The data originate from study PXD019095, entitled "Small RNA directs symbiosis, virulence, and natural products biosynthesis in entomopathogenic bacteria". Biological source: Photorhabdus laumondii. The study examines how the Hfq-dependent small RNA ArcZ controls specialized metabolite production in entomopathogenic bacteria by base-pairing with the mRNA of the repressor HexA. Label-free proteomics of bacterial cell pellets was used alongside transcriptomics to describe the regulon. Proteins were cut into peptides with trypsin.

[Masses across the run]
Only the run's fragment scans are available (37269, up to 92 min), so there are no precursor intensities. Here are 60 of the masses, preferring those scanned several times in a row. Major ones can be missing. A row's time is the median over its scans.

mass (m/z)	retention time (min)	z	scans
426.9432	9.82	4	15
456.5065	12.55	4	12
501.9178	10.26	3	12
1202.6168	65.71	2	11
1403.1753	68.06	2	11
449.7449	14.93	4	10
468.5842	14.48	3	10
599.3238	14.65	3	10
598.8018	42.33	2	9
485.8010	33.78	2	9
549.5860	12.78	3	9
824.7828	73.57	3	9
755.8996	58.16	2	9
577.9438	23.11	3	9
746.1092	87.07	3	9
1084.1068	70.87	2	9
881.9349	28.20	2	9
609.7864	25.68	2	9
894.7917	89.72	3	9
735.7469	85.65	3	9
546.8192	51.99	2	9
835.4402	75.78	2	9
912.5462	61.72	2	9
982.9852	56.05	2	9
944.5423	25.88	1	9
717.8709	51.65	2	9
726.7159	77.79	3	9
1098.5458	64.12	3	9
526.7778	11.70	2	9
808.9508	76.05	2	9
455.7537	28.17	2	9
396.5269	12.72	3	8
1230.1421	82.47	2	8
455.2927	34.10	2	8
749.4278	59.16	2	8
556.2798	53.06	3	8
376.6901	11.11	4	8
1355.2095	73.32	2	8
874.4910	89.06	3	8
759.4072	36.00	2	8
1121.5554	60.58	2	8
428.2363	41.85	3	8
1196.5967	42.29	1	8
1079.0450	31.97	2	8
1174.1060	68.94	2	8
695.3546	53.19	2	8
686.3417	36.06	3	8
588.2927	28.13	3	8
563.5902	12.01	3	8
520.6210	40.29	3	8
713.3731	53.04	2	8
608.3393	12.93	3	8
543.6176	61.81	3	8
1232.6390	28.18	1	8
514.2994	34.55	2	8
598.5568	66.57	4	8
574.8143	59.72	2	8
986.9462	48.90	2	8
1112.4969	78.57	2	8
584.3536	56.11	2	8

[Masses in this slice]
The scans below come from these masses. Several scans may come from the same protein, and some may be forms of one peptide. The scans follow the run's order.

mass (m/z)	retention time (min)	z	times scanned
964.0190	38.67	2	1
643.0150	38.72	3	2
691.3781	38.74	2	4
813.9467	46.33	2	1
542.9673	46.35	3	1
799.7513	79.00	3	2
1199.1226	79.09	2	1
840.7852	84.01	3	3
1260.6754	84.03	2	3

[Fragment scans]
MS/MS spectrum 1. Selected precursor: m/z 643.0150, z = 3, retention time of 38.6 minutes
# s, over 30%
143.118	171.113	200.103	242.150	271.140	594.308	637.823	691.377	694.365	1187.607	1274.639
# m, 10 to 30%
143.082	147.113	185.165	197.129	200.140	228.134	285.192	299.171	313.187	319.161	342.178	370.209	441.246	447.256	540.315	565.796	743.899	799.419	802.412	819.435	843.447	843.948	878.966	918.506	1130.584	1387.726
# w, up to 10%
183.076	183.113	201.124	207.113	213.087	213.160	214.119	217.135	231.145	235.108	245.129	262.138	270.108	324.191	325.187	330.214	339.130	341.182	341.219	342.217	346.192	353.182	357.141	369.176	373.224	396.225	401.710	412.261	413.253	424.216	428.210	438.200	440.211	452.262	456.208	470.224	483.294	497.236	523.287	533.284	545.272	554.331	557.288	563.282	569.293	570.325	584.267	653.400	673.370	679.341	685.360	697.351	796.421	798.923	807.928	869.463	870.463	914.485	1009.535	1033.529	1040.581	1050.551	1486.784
Sequence: VAAAQVLSGPDVQPFKGDK
Reliability: 0.99
Source protein: 6-phosphogluconate dehydrogenase, decarboxylating (gndA, A0A6L9JIG6)
Ions assigned: 143.08 is int AA, 143.12 is a2, 147.11 is y1, 171.11 is b2, 183.11 is int LS-H2O, 185.17 is int VL-CO, 200.10 is int AQ, 200.14 is int QV-CO, 201.12 is int LS, 213.09 is int PD, 213.16 is int VL, 214.12 is int AAA, 217.14 is int PF-CO, 228.13 is int QV, 242.15 is b3, 245.13 is int PF, 262.14 is y2, 270.11 is int GPD, 271.14 is int AAQ, 285.19 is a4, 299.17 is int AQV, 313.19 is b4, 319.16 is y3, 325.19 is int VQP, 341.22 is int QVL, 342.18 is int AAAQ, 346.19 is y6^2, 357.14 is int SGPD, 369.18 is int GPDV, 370.21 is int AAQV, 373.22 is int PFK, 401.71 is y7-NH3^2, 412.26 is int AQVL, 413.25 is a5, 424.22 is b5-NH3, 440.21 is int PDVQ, 441.25 is b5, 447.26 is y4, 523.29 is b6-NH3, 540.32 is b6, 545.27 is int PFKGD, 557.29 is y10-NH3^2, 565.80 is y10^2, 637.82 is y12^2, 653.40 is b7, 673.37 is y6-H2O, 685.36 is y13-H2O^2, 691.38 is y6, 694.37 is y13^2, 743.90 is y14^2, 796.42 is b16-NH3^2, 798.92 is y15-H2O^2, 799.42 is y15-NH3^2, 802.41 is y7-NH3, 807.93 is y15^2, 819.44 is y7, 843.45 is y16^2, 843.95 is y16^2+i, 878.97 is y17^2, 914.49 is y18^2, 918.51 is y8, 1009.54 is b11, 1033.53 is y9, 1130.58 is y10, 1187.61 is y11, 1274.64 is y12, 1387.73 is y13, 1486.78 is y14

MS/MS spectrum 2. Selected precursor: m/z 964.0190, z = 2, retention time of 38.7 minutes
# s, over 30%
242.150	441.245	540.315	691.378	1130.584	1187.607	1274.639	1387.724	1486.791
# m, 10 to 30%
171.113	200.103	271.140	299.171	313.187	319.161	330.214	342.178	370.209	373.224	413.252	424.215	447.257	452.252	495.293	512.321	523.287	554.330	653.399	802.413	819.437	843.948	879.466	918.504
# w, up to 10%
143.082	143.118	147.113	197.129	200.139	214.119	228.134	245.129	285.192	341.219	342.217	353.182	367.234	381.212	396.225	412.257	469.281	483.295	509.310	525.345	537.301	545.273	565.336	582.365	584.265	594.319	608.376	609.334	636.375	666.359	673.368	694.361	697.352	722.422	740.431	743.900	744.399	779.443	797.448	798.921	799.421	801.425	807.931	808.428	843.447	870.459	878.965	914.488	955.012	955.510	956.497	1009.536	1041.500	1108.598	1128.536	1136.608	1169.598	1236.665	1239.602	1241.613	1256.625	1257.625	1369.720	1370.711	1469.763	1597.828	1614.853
The same neutral mass as scan 1, at another charge and at about the same time. The peaks in common include that scan's y13, y13^2, y14, y14^2, y15^2, y16^2, y17^2 and y18^2.
Sequence: VAAAQVLSGPDVQPFKGDK
Reliability: 0.99
Source protein: 6-phosphogluconate dehydrogenase, decarboxylating (gndA, A0A6L9JIG6)
Ions assigned: 143.08 is int AA, 143.12 is a2, 147.11 is y1, 171.11 is b2, 200.10 is int AQ, 200.14 is int QV-CO, 214.12 is int AAA, 228.13 is int QV, 242.15 is b3, 245.13 is int PF, 271.14 is int AAQ, 285.19 is a4, 299.17 is int AQV, 313.19 is b4, 319.16 is y3, 341.22 is int QVL, 342.18 is int AAAQ, 342.22 is int QVL+i, 370.21 is int AAQV, 373.22 is int PFK, 412.26 is int AQVL, 413.25 is a5, 424.22 is b5-NH3, 441.25 is b5, 447.26 is y4, 512.32 is a6, 523.29 is b6-NH3, 540.32 is b6, 545.27 is int PFKGD, 594.32 is y5, 636.38 is b7-NH3, 653.40 is b7, 673.37 is y6-H2O, 691.38 is y6, 694.36 is y13^2, 722.42 is b8-H2O, 740.43 is b8, 743.90 is y14^2, 744.40 is y14^2+i, 779.44 is b9-H2O, 797.45 is b9, 798.92 is y15-H2O^2, 799.42 is y15-NH3^2, 801.43 is y7-H2O, 802.41 is y7-NH3, 807.93 is y15^2, 808.43 is y15^2+i, 819.44 is y7, 843.45 is y16^2, 843.95 is y16^2+i, 870.46 is y17-NH3^2, 878.97 is y17^2, 879.47 is y17^2+i, 914.49 is y18^2, 918.50 is y8, 955.01 is precursor-H2O^2, 955.51 is precursor-NH3^2, 1009.54 is b11, 1108.60 is b12, 1130.58 is y10, 1169.60 is y11-H2O, 1187.61 is y11, 1236.67 is b13, 1256.63 is y12-H2O, 1257.63 is y12-H2O+i, 1274.64 is y12, 1369.72 is y13-H2O, 1370.71 is y13-H2O+i, 1387.72 is y13, 1469.76 is y14-NH3, 1486.79 is y14, 1597.83 is y15-NH3, 1614.85 is y15

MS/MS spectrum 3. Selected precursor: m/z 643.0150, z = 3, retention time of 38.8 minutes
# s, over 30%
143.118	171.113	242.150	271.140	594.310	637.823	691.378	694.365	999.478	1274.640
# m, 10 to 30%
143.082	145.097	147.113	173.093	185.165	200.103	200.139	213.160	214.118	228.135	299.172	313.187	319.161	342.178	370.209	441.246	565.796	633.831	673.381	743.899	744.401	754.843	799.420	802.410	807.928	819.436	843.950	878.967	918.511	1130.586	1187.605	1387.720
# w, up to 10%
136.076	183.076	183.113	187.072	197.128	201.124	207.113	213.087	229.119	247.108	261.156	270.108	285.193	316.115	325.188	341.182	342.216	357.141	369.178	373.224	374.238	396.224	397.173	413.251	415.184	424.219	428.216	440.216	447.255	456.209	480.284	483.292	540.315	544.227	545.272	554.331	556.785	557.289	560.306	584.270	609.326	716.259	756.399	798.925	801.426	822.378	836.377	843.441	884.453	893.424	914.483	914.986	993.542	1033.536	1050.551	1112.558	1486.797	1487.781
Same precursor as scan 1 and at about the same time. The peaks in common include scan 1's y13, y13^2, y14, y14^2, y15^2, y16^2, y17^2 and y18^2.
Sequence: VAAAQVLSGPDVQPFKGDK
Reliability: 0.99
Source protein: 6-phosphogluconate dehydrogenase, decarboxylating (gndA, A0A6L9JIG6)
Ions assigned: 143.08 is int AA, 143.12 is a2, 147.11 is y1, 171.11 is b2, 183.11 is int LS-H2O, 185.17 is int VL-CO, 200.10 is int AQ, 200.14 is int QV-CO, 201.12 is int LS, 213.09 is int PD, 213.16 is int VL, 214.12 is int AAA, 228.14 is int QV, 242.15 is b3, 270.11 is int GPD, 271.14 is int AAQ, 285.19 is a4, 299.17 is int AQV, 313.19 is b4, 319.16 is y3, 325.19 is int VQP, 342.18 is int AAAQ, 357.14 is int SGPD, 369.18 is int GPDV, 370.21 is int AAQV, 373.22 is int PFK, 413.25 is a5, 424.22 is b5-NH3, 440.22 is int PDVQ, 441.25 is b5, 447.26 is y4, 540.32 is b6, 545.27 is int PFKGD, 565.80 is y10^2, 637.82 is y12^2, 691.38 is y6, 694.37 is y13^2, 743.90 is y14^2, 744.40 is y14^2+i, 798.93 is y15-H2O^2, 799.42 is y15-NH3^2, 801.43 is y7-H2O, 802.41 is y7-NH3, 807.93 is y15^2, 819.44 is y7, 843.44 is y16^2, 843.95 is y16^2+i, 878.97 is y17^2, 914.48 is y18^2, 914.99 is y18^2+i, 918.51 is y8, 1033.54 is y9, 1130.59 is y10, 1187.61 is y11, 1274.64 is y12, 1387.72 is y13, 1486.80 is y14, 1487.78 is y14+i

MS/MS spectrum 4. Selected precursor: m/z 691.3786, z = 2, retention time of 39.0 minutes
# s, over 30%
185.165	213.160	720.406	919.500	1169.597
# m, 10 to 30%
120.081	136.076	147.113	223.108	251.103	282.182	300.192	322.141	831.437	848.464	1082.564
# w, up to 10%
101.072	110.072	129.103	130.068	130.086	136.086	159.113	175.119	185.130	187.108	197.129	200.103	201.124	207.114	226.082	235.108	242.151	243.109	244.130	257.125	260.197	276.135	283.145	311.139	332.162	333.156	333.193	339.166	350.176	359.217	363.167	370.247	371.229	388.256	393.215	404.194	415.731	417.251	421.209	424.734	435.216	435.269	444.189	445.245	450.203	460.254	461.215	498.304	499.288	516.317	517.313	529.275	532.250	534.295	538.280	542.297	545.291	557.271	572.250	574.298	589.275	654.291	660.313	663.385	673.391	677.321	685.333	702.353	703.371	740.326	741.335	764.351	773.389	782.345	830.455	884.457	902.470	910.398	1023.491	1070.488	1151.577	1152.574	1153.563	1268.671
Sequence: IVSYAQGFQQLK
Reliability: 0.99
Source protein: 6-phosphogluconate dehydrogenase, decarboxylating (gndA, A0A6L9JIG6)
Ions assigned: 101.07 is imm(Q), 120.08 is imm(F), 129.10 is y1-H2O, 130.09 is y1-NH3, 136.08 is imm(Y), 147.11 is y1, 159.11 is int VS-CO, 185.17 is a2, 187.11 is int VS, 200.10 is int AQ, 207.11 is int YA-CO, 213.16 is b2, 223.11 is int SY-CO, 235.11 is int YA, 242.15 is int QL, 251.10 is int SY, 257.13 is int QQ, 260.20 is y2, 276.14 is int FQ, 282.18 is b3-H2O, 300.19 is b3, 322.14 is int SYA, 332.16 is int VSY-H2O, 333.16 is int QGF, 350.18 is int VSY, 363.17 is int YAQ, 370.25 is y3-H2O, 371.23 is y3-NH3, 388.26 is y3, 404.19 is int FQQ, 421.21 is int VSYA, 424.73 is y7^2, 445.25 is b4-H2O, 450.20 is int SYAQ, 460.25 is y8^2, 461.22 is int QGFQ, 498.30 is y4-H2O, 499.29 is y4-NH3, 516.32 is y4, 517.31 is y4+i, 534.30 is b5, 663.39 is y5, 702.35 is b7-NH3, 720.41 is y6, 831.44 is y7-NH3, 848.46 is y7, 902.47 is y8-NH3, 919.50 is y8, 1082.56 is y9, 1151.58 is y10-H2O, 1152.57 is y10-NH3, 1153.56 is y10-NH3+i, 1169.60 is y10, 1268.67 is y11

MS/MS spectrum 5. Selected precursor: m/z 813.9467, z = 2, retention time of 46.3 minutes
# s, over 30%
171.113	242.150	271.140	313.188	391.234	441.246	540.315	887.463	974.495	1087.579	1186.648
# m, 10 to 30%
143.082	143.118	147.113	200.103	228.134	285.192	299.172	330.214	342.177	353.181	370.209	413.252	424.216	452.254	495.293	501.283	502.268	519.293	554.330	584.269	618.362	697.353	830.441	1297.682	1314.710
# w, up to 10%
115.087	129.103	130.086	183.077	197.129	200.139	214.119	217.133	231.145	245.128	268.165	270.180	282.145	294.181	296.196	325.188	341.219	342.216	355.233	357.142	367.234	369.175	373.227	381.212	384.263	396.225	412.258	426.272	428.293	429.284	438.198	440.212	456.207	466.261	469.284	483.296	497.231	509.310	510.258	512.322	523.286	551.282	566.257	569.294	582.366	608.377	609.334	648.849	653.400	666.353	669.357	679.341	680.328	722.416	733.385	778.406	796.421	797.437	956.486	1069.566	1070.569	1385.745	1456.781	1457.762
Compared with scan 1, this peptide measures about 300.14 Da lighter. The peaks in common include scan 1's b2, b3, b4, b5, b6, b7 and y1. Shifted by that mass: scan 1's y6 to 391.23 (y3 here), y7 to 519.29 (y4 here), y8 to 618.36 (y5 here), y9 to 733.39 (y6 here), y10 to 830.44 (y7 here).
Sequence: VAAAQVLSGPDVQPFK
Reliability: 0.99
Source protein: 6-phosphogluconate dehydrogenase, decarboxylating (gndA, A0A6L9JIG6)
Ions assigned: 115.09 is int AA-CO, 129.10 is y1-H2O, 130.09 is y1-NH3, 143.08 is int AA, 143.12 is a2, 147.11 is y1, 171.11 is b2, 200.10 is int AQ, 200.14 is int QV-CO, 214.12 is int AAA, 217.13 is int PF-CO, 228.13 is int QV, 242.15 is b3, 245.13 is int PF, 271.14 is int AAQ, 285.19 is a4, 294.18 is y2, 299.17 is int AQV, 313.19 is b4, 325.19 is int VQP, 341.22 is int QVL, 342.18 is int AAAQ, 357.14 is int SGPD, 369.18 is int GPDV, 370.21 is int AAQV, 373.23 is y3-H2O, 391.23 is y3, 412.26 is int AQVL, 413.25 is a5, 424.22 is b5-NH3, 440.21 is int PDVQ, 441.25 is b5, 501.28 is y4-H2O, 502.27 is y4-NH3, 512.32 is a6, 519.29 is y4, 523.29 is b6-NH3, 540.32 is b6, 618.36 is y5, 648.85 is y12-H2O^2, 653.40 is b7, 722.42 is b8-H2O, 733.39 is y6, 830.44 is y7, 887.46 is y8, 956.49 is y9-H2O, 974.50 is y9, 1069.57 is y10-H2O, 1070.57 is y10-H2O+i, 1087.58 is y10, 1186.65 is y11, 1297.68 is y12-NH3, 1314.71 is y12, 1385.75 is y13, 1456.78 is y14, 1457.76 is y14+i

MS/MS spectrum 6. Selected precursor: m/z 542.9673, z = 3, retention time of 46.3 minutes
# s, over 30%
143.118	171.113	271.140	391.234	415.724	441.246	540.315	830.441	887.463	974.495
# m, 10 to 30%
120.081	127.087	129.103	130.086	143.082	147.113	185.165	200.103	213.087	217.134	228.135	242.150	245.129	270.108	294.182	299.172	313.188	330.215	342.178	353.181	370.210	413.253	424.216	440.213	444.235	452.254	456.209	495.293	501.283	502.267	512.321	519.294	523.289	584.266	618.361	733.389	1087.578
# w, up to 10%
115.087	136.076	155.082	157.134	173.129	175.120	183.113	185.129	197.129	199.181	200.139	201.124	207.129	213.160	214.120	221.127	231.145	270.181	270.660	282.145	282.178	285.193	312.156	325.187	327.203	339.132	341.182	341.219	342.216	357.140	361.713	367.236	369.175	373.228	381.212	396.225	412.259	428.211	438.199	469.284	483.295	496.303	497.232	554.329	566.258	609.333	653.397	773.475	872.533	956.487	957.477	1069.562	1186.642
The same neutral mass as scan 5, at another charge and at about the same time. The peaks in common include scan 5's y4, y5, y6, y7, y8, y9, y10 and y11.
Sequence: VAAAQVLSGPDVQPFK
Reliability: 0.99
Source protein: 6-phosphogluconate dehydrogenase, decarboxylating (gndA, A0A6L9JIG6)
Ions assigned: 115.09 is int AA-CO, 120.08 is imm(F), 127.09 is int GP-CO, 129.10 is y1-H2O, 130.09 is y1-NH3, 143.08 is int AA, 143.12 is a2, 147.11 is y1, 155.08 is int GP, 171.11 is b2, 173.13 is int LS-CO, 183.11 is int LS-H2O, 185.17 is int VL-CO, 200.10 is int AQ, 200.14 is int QV-CO, 201.12 is int LS, 213.09 is int PD, 213.16 is int VL, 214.12 is int AAA, 217.13 is int PF-CO, 228.14 is int QV, 242.15 is b3, 245.13 is int PF, 270.11 is int GPD, 271.14 is int AAQ, 285.19 is a4, 294.18 is y2, 299.17 is int AQV, 312.16 is int PDV, 313.19 is b4, 325.19 is int VQP, 341.22 is int QVL, 342.18 is int AAAQ, 357.14 is int SGPD, 369.18 is int GPDV, 370.21 is int AAQV, 373.23 is y3-H2O, 391.23 is y3, 412.26 is int AQVL, 413.25 is a5, 415.72 is y7^2, 424.22 is b5-NH3, 440.21 is int PDVQ, 441.25 is b5, 444.24 is y8^2, 501.28 is y4-H2O, 502.27 is y4-NH3, 512.32 is a6, 519.29 is y4, 523.29 is b6-NH3, 540.32 is b6, 618.36 is y5, 653.40 is b7, 733.39 is y6, 830.44 is y7, 887.46 is y8, 956.49 is y9-H2O, 957.48 is y9-NH3, 974.50 is y9, 1069.56 is y10-H2O, 1087.58 is y10, 1186.64 is y11

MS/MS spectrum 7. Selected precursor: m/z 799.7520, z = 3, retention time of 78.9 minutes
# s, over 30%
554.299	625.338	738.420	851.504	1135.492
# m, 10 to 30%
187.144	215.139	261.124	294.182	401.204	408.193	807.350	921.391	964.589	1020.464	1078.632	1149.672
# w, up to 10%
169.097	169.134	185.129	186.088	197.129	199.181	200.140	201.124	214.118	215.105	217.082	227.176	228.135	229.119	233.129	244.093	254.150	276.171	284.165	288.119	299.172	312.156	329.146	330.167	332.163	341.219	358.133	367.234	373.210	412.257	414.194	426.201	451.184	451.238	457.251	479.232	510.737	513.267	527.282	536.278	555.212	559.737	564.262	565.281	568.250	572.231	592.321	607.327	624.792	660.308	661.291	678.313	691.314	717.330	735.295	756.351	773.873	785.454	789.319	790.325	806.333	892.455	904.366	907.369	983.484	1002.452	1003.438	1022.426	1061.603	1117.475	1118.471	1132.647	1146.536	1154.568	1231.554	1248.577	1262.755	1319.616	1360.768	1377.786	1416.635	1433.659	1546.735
Sequence: ITDAYNENVDIANLLLAPYFK
Reliability: 0.99
Source protein: 6-phosphogluconate dehydrogenase, decarboxylating (gndA, A0A6L9JIG6)
Ions assigned: 169.10 is int AP, 185.13 is int IA, 186.09 is int AN, 187.14 is a2, 197.13 is b2-H2O, 199.18 is int LL-CO, 200.14 is int NL-CO, 201.12 is int DI-CO, 214.12 is int NV, 215.11 is int VD, 215.14 is b2, 217.08 is int TD, 227.18 is int LL, 228.14 is int NL, 229.12 is int DI, 233.13 is int PY-CO, 244.09 is int NE, 261.12 is int PY, 276.17 is y2-H2O, 288.12 is int TDA, 294.18 is y2, 299.17 is int IAN, 312.16 is b3-H2O, 329.15 is int NVD, 330.17 is b3, 332.16 is int APY, 341.22 is int NLL, 358.13 is int NEN, 373.21 is a4, 401.20 is b4, 408.19 is int PYF, 412.26 is int IANL, 414.19 is int DIAN, 451.18 is int TDAY, 457.25 is y3, 479.23 is int APYF, 536.28 is a5, 554.30 is y4, 564.26 is b5, 625.34 is y5, 678.31 is b6, 738.42 is y6, 790.33 is b7-NH3, 807.35 is b7, 851.50 is y7, 904.37 is b8-NH3, 921.39 is b8, 964.59 is y8, 1002.45 is b9-H2O, 1003.44 is b9-NH3, 1020.46 is b9, 1061.60 is y9-NH3, 1078.63 is y9, 1117.48 is b10-H2O, 1118.47 is b10-NH3, 1132.65 is y10-NH3, 1135.49 is b10, 1149.67 is y10, 1231.55 is b11-NH3, 1248.58 is b11, 1262.76 is y11, 1319.62 is b12, 1377.79 is y12, 1416.64 is b13-NH3, 1433.66 is b13, 1546.74 is b14

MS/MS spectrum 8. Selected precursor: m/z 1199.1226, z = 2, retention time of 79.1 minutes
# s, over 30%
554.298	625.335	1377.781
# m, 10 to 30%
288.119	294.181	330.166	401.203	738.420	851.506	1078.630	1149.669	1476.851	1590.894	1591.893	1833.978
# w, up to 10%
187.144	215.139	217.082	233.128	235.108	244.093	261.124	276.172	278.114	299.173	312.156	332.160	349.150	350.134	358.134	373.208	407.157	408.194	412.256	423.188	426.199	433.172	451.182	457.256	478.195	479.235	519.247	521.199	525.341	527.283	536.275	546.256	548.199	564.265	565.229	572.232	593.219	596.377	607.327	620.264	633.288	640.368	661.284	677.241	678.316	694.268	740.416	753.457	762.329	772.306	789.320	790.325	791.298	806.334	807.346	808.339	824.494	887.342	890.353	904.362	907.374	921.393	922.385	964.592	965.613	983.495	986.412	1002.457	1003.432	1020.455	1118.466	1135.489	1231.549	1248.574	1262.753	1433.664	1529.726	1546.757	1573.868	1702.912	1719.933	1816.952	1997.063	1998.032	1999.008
The same neutral mass as scan 7, at another charge and at about the same time. The peaks in common include scan 7's y5, y6, y7, y8, y9, y10, y11 and y12.
Sequence: ITDAYNENVDIANLLLAPYFK
Reliability: 0.99
Source protein: 6-phosphogluconate dehydrogenase, decarboxylating (gndA, A0A6L9JIG6)
Ions assigned: 187.14 is a2, 215.14 is b2, 217.08 is int TD, 233.13 is int PY-CO, 235.11 is int AY, 244.09 is int NE, 261.12 is int PY, 276.17 is y2-H2O, 278.11 is int YN, 288.12 is int TDA, 294.18 is y2, 299.17 is int IAN, 312.16 is b3-H2O, 330.17 is b3, 332.16 is int APY, 349.15 is int AYN, 350.13 is int DAY, 358.13 is int NEN, 373.21 is a4, 401.20 is b4, 407.16 is int YNE, 408.19 is int PYF, 412.26 is int IANL, 451.18 is int TDAY, 478.20 is int AYNE, 479.24 is int APYF, 521.20 is int YNEN, 536.28 is a5, 546.26 is b5-H2O, 554.30 is y4, 564.27 is b5, 625.34 is y5, 661.28 is b6-NH3, 678.32 is b6, 738.42 is y6, 790.33 is b7-NH3, 807.35 is b7, 808.34 is b7+i, 851.51 is y7, 904.36 is b8-NH3, 921.39 is b8, 922.39 is b8+i, 964.59 is y8, 1002.46 is b9-H2O, 1003.43 is b9-NH3, 1020.46 is b9, 1078.63 is y9, 1118.47 is b10-NH3, 1135.49 is b10, 1149.67 is y10, 1231.55 is b11-NH3, 1248.57 is b11, 1262.75 is y11, 1377.78 is y12, 1433.66 is b13, 1476.85 is y13, 1529.73 is b14-NH3, 1546.76 is b14, 1573.87 is y14-NH3, 1590.89 is y14, 1591.89 is y14+i, 1702.91 is y15-NH3, 1719.93 is y15, 1816.95 is y16-NH3, 1833.98 is y16

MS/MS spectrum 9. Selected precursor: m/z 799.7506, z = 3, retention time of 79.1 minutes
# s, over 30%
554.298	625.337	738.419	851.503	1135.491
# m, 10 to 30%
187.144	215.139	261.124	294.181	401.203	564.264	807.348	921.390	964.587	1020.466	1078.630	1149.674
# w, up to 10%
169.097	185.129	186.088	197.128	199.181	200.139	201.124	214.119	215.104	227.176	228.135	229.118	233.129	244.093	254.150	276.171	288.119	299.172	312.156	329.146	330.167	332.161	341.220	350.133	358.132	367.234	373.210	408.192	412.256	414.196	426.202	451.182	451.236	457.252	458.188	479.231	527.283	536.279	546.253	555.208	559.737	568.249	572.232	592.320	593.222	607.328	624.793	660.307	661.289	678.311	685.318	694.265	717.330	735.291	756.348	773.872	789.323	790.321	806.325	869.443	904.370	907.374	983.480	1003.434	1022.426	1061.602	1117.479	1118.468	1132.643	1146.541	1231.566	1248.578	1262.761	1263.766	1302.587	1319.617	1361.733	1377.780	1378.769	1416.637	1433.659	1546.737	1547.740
The same neutral mass as scan 8, at another charge and at about the same time. Shared peaks include scan 8's y5, y6, y7, y8, y9, y10, y11 and y12.
Sequence: ITDAYNENVDIANLLLAPYFK
Reliability: 0.99
Source protein: 6-phosphogluconate dehydrogenase, decarboxylating (gndA, A0A6L9JIG6)
Ions assigned: 169.10 is int AP, 185.13 is int IA, 186.09 is int AN, 187.14 is a2, 197.13 is b2-H2O, 199.18 is int LL-CO, 200.14 is int NL-CO, 201.12 is int DI-CO, 214.12 is int NV, 215.10 is int VD, 215.14 is b2, 227.18 is int LL, 228.14 is int NL, 229.12 is int DI, 233.13 is int PY-CO, 244.09 is int NE, 261.12 is int PY, 276.17 is y2-H2O, 288.12 is int TDA, 294.18 is y2, 299.17 is int IAN, 312.16 is b3-H2O, 329.15 is int NVD, 330.17 is b3, 332.16 is int APY, 341.22 is int NLL, 350.13 is int DAY, 358.13 is int NEN, 373.21 is a4, 401.20 is b4, 408.19 is int PYF, 412.26 is int IANL, 414.20 is int DIAN, 451.18 is int TDAY, 457.25 is y3, 458.19 is int ENVD, 479.23 is int APYF, 536.28 is y4-H2O, 546.25 is b5-H2O, 554.30 is y4, 564.26 is b5, 625.34 is y5, 660.31 is b6-H2O, 661.29 is b6-NH3, 678.31 is b6, 738.42 is y6, 790.32 is b7-NH3, 807.35 is b7, 851.50 is y7, 904.37 is b8-NH3, 921.39 is b8, 964.59 is y8, 1003.43 is b9-NH3, 1020.47 is b9, 1061.60 is y9-NH3, 1078.63 is y9, 1117.48 is b10-H2O, 1118.47 is b10-NH3, 1132.64 is y10-NH3, 1135.49 is b10, 1149.67 is y10, 1248.58 is b11, 1262.76 is y11, 1263.77 is y11+i, 1302.59 is b12-NH3, 1319.62 is b12, 1377.78 is y12, 1378.77 is y12+i, 1416.64 is b13-NH3, 1433.66 is b13, 1546.74 is b14, 1547.74 is b14+i

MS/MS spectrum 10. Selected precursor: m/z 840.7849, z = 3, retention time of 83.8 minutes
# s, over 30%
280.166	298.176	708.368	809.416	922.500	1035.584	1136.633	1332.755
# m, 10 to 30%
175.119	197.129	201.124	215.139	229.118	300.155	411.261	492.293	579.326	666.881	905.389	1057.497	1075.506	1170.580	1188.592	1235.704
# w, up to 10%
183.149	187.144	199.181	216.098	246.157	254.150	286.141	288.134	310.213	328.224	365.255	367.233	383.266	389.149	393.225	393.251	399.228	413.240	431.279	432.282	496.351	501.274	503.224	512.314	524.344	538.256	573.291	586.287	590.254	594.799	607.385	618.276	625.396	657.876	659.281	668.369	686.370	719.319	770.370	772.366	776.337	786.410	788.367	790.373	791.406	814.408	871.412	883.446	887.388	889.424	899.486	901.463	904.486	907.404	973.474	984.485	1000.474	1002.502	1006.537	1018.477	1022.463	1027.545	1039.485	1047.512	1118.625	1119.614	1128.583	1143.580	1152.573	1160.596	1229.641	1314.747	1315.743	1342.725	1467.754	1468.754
Sequence: WTSQSSLDLGIPVTLITESVFAR
Reliability: 0.98
Source protein: 6-phosphogluconate dehydrogenase, decarboxylating (gndA, A0A6L9JIG6)
Ions assigned: 175.12 is y1, 187.14 is int TL-CO, 197.13 is int PV, 201.12 is int SL, 215.14 is int TL, 216.10 is int SQ, 229.12 is int LD, 246.16 is y2, 280.17 is int PVT-H2O, 286.14 is int DLG, 288.13 is b2, 298.18 is int PVT, 310.21 is int IPV, 328.22 is int TLI, 367.23 is int GIPV, 393.23 is y3, 399.23 is int LDLG, 411.26 is int IPVT, 492.29 is y4, 503.22 is b4, 524.34 is int PVTLI, 579.33 is y5, 590.25 is b5, 625.40 is int PVTLIT, 657.88 is y12-H2O^2, 659.28 is b6-H2O, 666.88 is y12^2, 708.37 is y6, 772.37 is b7-H2O, 790.37 is b7, 791.41 is y7-H2O, 809.42 is y7, 887.39 is b8-H2O, 904.49 is y8-H2O, 922.50 is y8, 1000.47 is b9-H2O, 1018.48 is b9, 1035.58 is y9, 1047.51 is a10, 1057.50 is b10-H2O, 1075.51 is b10, 1118.63 is y10-H2O, 1119.61 is y10-NH3, 1136.63 is y10, 1160.60 is a11, 1170.58 is b11-H2O, 1188.59 is b11, 1235.70 is y11, 1314.75 is y12-H2O, 1315.74 is y12-H2O+i, 1332.76 is y12, 1467.75 is b14-H2O, 1468.75 is b14-H2O+i

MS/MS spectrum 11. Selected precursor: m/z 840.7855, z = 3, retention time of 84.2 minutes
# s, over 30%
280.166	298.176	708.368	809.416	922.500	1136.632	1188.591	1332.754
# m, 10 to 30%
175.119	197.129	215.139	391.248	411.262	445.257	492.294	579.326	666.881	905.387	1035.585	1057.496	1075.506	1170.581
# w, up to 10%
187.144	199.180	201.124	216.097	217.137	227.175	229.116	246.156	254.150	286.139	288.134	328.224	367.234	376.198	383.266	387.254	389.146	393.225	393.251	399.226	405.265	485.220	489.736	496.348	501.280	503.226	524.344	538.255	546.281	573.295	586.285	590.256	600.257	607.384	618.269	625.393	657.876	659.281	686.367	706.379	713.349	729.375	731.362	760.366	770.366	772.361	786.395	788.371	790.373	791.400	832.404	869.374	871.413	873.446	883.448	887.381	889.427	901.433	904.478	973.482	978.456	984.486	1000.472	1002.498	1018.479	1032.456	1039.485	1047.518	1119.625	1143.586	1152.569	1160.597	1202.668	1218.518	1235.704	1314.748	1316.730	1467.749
Same precursor as scan 10 and at about the same time. Recurring here: scan 10's y6, y7, y8, y9, y10, y11, y12 and y12^2.
Sequence: WTSQSSLDLGIPVTLITESVFAR
Reliability: 0.95
Source protein: 6-phosphogluconate dehydrogenase, decarboxylating (gndA, A0A6L9JIG6)
Ions assigned: 175.12 is y1, 187.14 is int TL-CO, 197.13 is int PV, 199.18 is int LI-CO, 201.12 is int SL, 215.14 is int TL, 216.10 is int SQ, 227.18 is int LI, 229.12 is int LD, 246.16 is y2, 280.17 is int PVT-H2O, 286.14 is int DLG, 288.13 is b2, 298.18 is int PVT, 328.22 is int TLI, 367.23 is int GIPV, 376.20 is y3-NH3, 393.23 is y3, 399.23 is int LDLG, 411.26 is int IPVT, 485.22 is b4-H2O, 492.29 is y4, 503.23 is b4, 524.34 is int PVTLI, 579.33 is y5, 590.26 is b5, 625.39 is int PVTLIT, 657.88 is y12-H2O^2, 659.28 is b6-H2O, 666.88 is y12^2, 708.37 is y6, 772.36 is b7-H2O, 790.37 is b7, 791.40 is y7-H2O, 809.42 is y7, 922.50 is y8, 1000.47 is b9-H2O, 1018.48 is b9, 1035.59 is y9, 1047.52 is a10, 1057.50 is b10-H2O, 1075.51 is b10, 1136.63 is y10, 1160.60 is a11, 1170.58 is b11-H2O, 1188.59 is b11, 1235.70 is y11, 1314.75 is y12-H2O, 1332.75 is y12, 1467.75 is b14-H2O

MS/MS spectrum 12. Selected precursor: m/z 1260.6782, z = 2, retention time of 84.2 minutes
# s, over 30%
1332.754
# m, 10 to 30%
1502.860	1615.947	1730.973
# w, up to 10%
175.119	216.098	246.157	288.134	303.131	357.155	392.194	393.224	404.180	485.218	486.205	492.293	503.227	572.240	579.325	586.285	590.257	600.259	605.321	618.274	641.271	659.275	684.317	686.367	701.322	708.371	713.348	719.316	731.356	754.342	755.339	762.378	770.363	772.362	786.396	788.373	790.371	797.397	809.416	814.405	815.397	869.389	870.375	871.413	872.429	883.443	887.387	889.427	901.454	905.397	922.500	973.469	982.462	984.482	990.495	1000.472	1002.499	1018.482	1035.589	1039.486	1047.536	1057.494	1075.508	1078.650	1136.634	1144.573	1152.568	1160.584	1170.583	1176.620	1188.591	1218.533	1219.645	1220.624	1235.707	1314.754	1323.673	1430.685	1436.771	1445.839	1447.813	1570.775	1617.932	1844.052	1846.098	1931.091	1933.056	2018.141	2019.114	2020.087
The same neutral mass as scan 11, in a different charge state and at about the same time. The peaks in common include that scan's y5, y6, y7, y8, y9, y10, y11 and y12.
Sequence: WTSQSSLDLGIPVTLITESVFAR
Reliability: 0.98
Source protein: 6-phosphogluconate dehydrogenase, decarboxylating (gndA, A0A6L9JIG6)
Ions assigned: 175.12 is y1, 216.10 is int SQ, 246.16 is y2, 288.13 is b2, 303.13 is int SQS, 357.16 is b3-H2O, 393.22 is y3, 404.18 is int TSQS, 485.22 is b4-H2O, 492.29 is y4, 503.23 is b4, 579.33 is y5, 590.26 is b5, 659.28 is b6-H2O, 708.37 is y6, 762.38 is a7, 772.36 is b7-H2O, 790.37 is b7, 809.42 is y7, 887.39 is b8-H2O, 905.40 is b8, 922.50 is y8, 990.50 is a9, 1000.47 is b9-H2O, 1018.48 is b9, 1035.59 is y9, 1057.49 is b10-H2O, 1075.51 is b10, 1136.63 is y10, 1160.58 is a11, 1170.58 is b11-H2O, 1188.59 is b11, 1235.71 is y11, 1314.75 is y12-H2O, 1332.75 is y12, 1445.84 is y13, 1502.86 is y14, 1615.95 is y15, 1730.97 is y16, 1844.05 is y17, 1931.09 is y18

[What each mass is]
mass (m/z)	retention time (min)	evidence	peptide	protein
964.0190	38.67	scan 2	VAAAQVLSGPDVQPFKGDK	gndA
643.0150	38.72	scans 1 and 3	VAAAQVLSGPDVQPFKGDK	gndA
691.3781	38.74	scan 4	IVSYAQGFQQLK	gndA
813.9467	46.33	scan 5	VAAAQVLSGPDVQPFK	gndA
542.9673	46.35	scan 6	VAAAQVLSGPDVQPFK	gndA
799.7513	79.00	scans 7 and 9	ITDAYNENVDIANLLLAPYFK	gndA
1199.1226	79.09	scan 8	ITDAYNENVDIANLLLAPYFK	gndA
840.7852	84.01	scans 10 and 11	WTSQSSLDLGIPVTLITESVFAR	gndA
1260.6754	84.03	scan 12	WTSQSSLDLGIPVTLITESVFAR	gndA

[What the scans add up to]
- Scans 1, 2, 3, 4, 5, 6, 7, 8, 9, 10, 11 and 12: 5 peptides of 6-phosphogluconate dehydrogenase, decarboxylating (gndA, A0A6L9JIG6). These scans cover residues 264-286, 296-314, 330-341 and 374-394 of its 468 residues.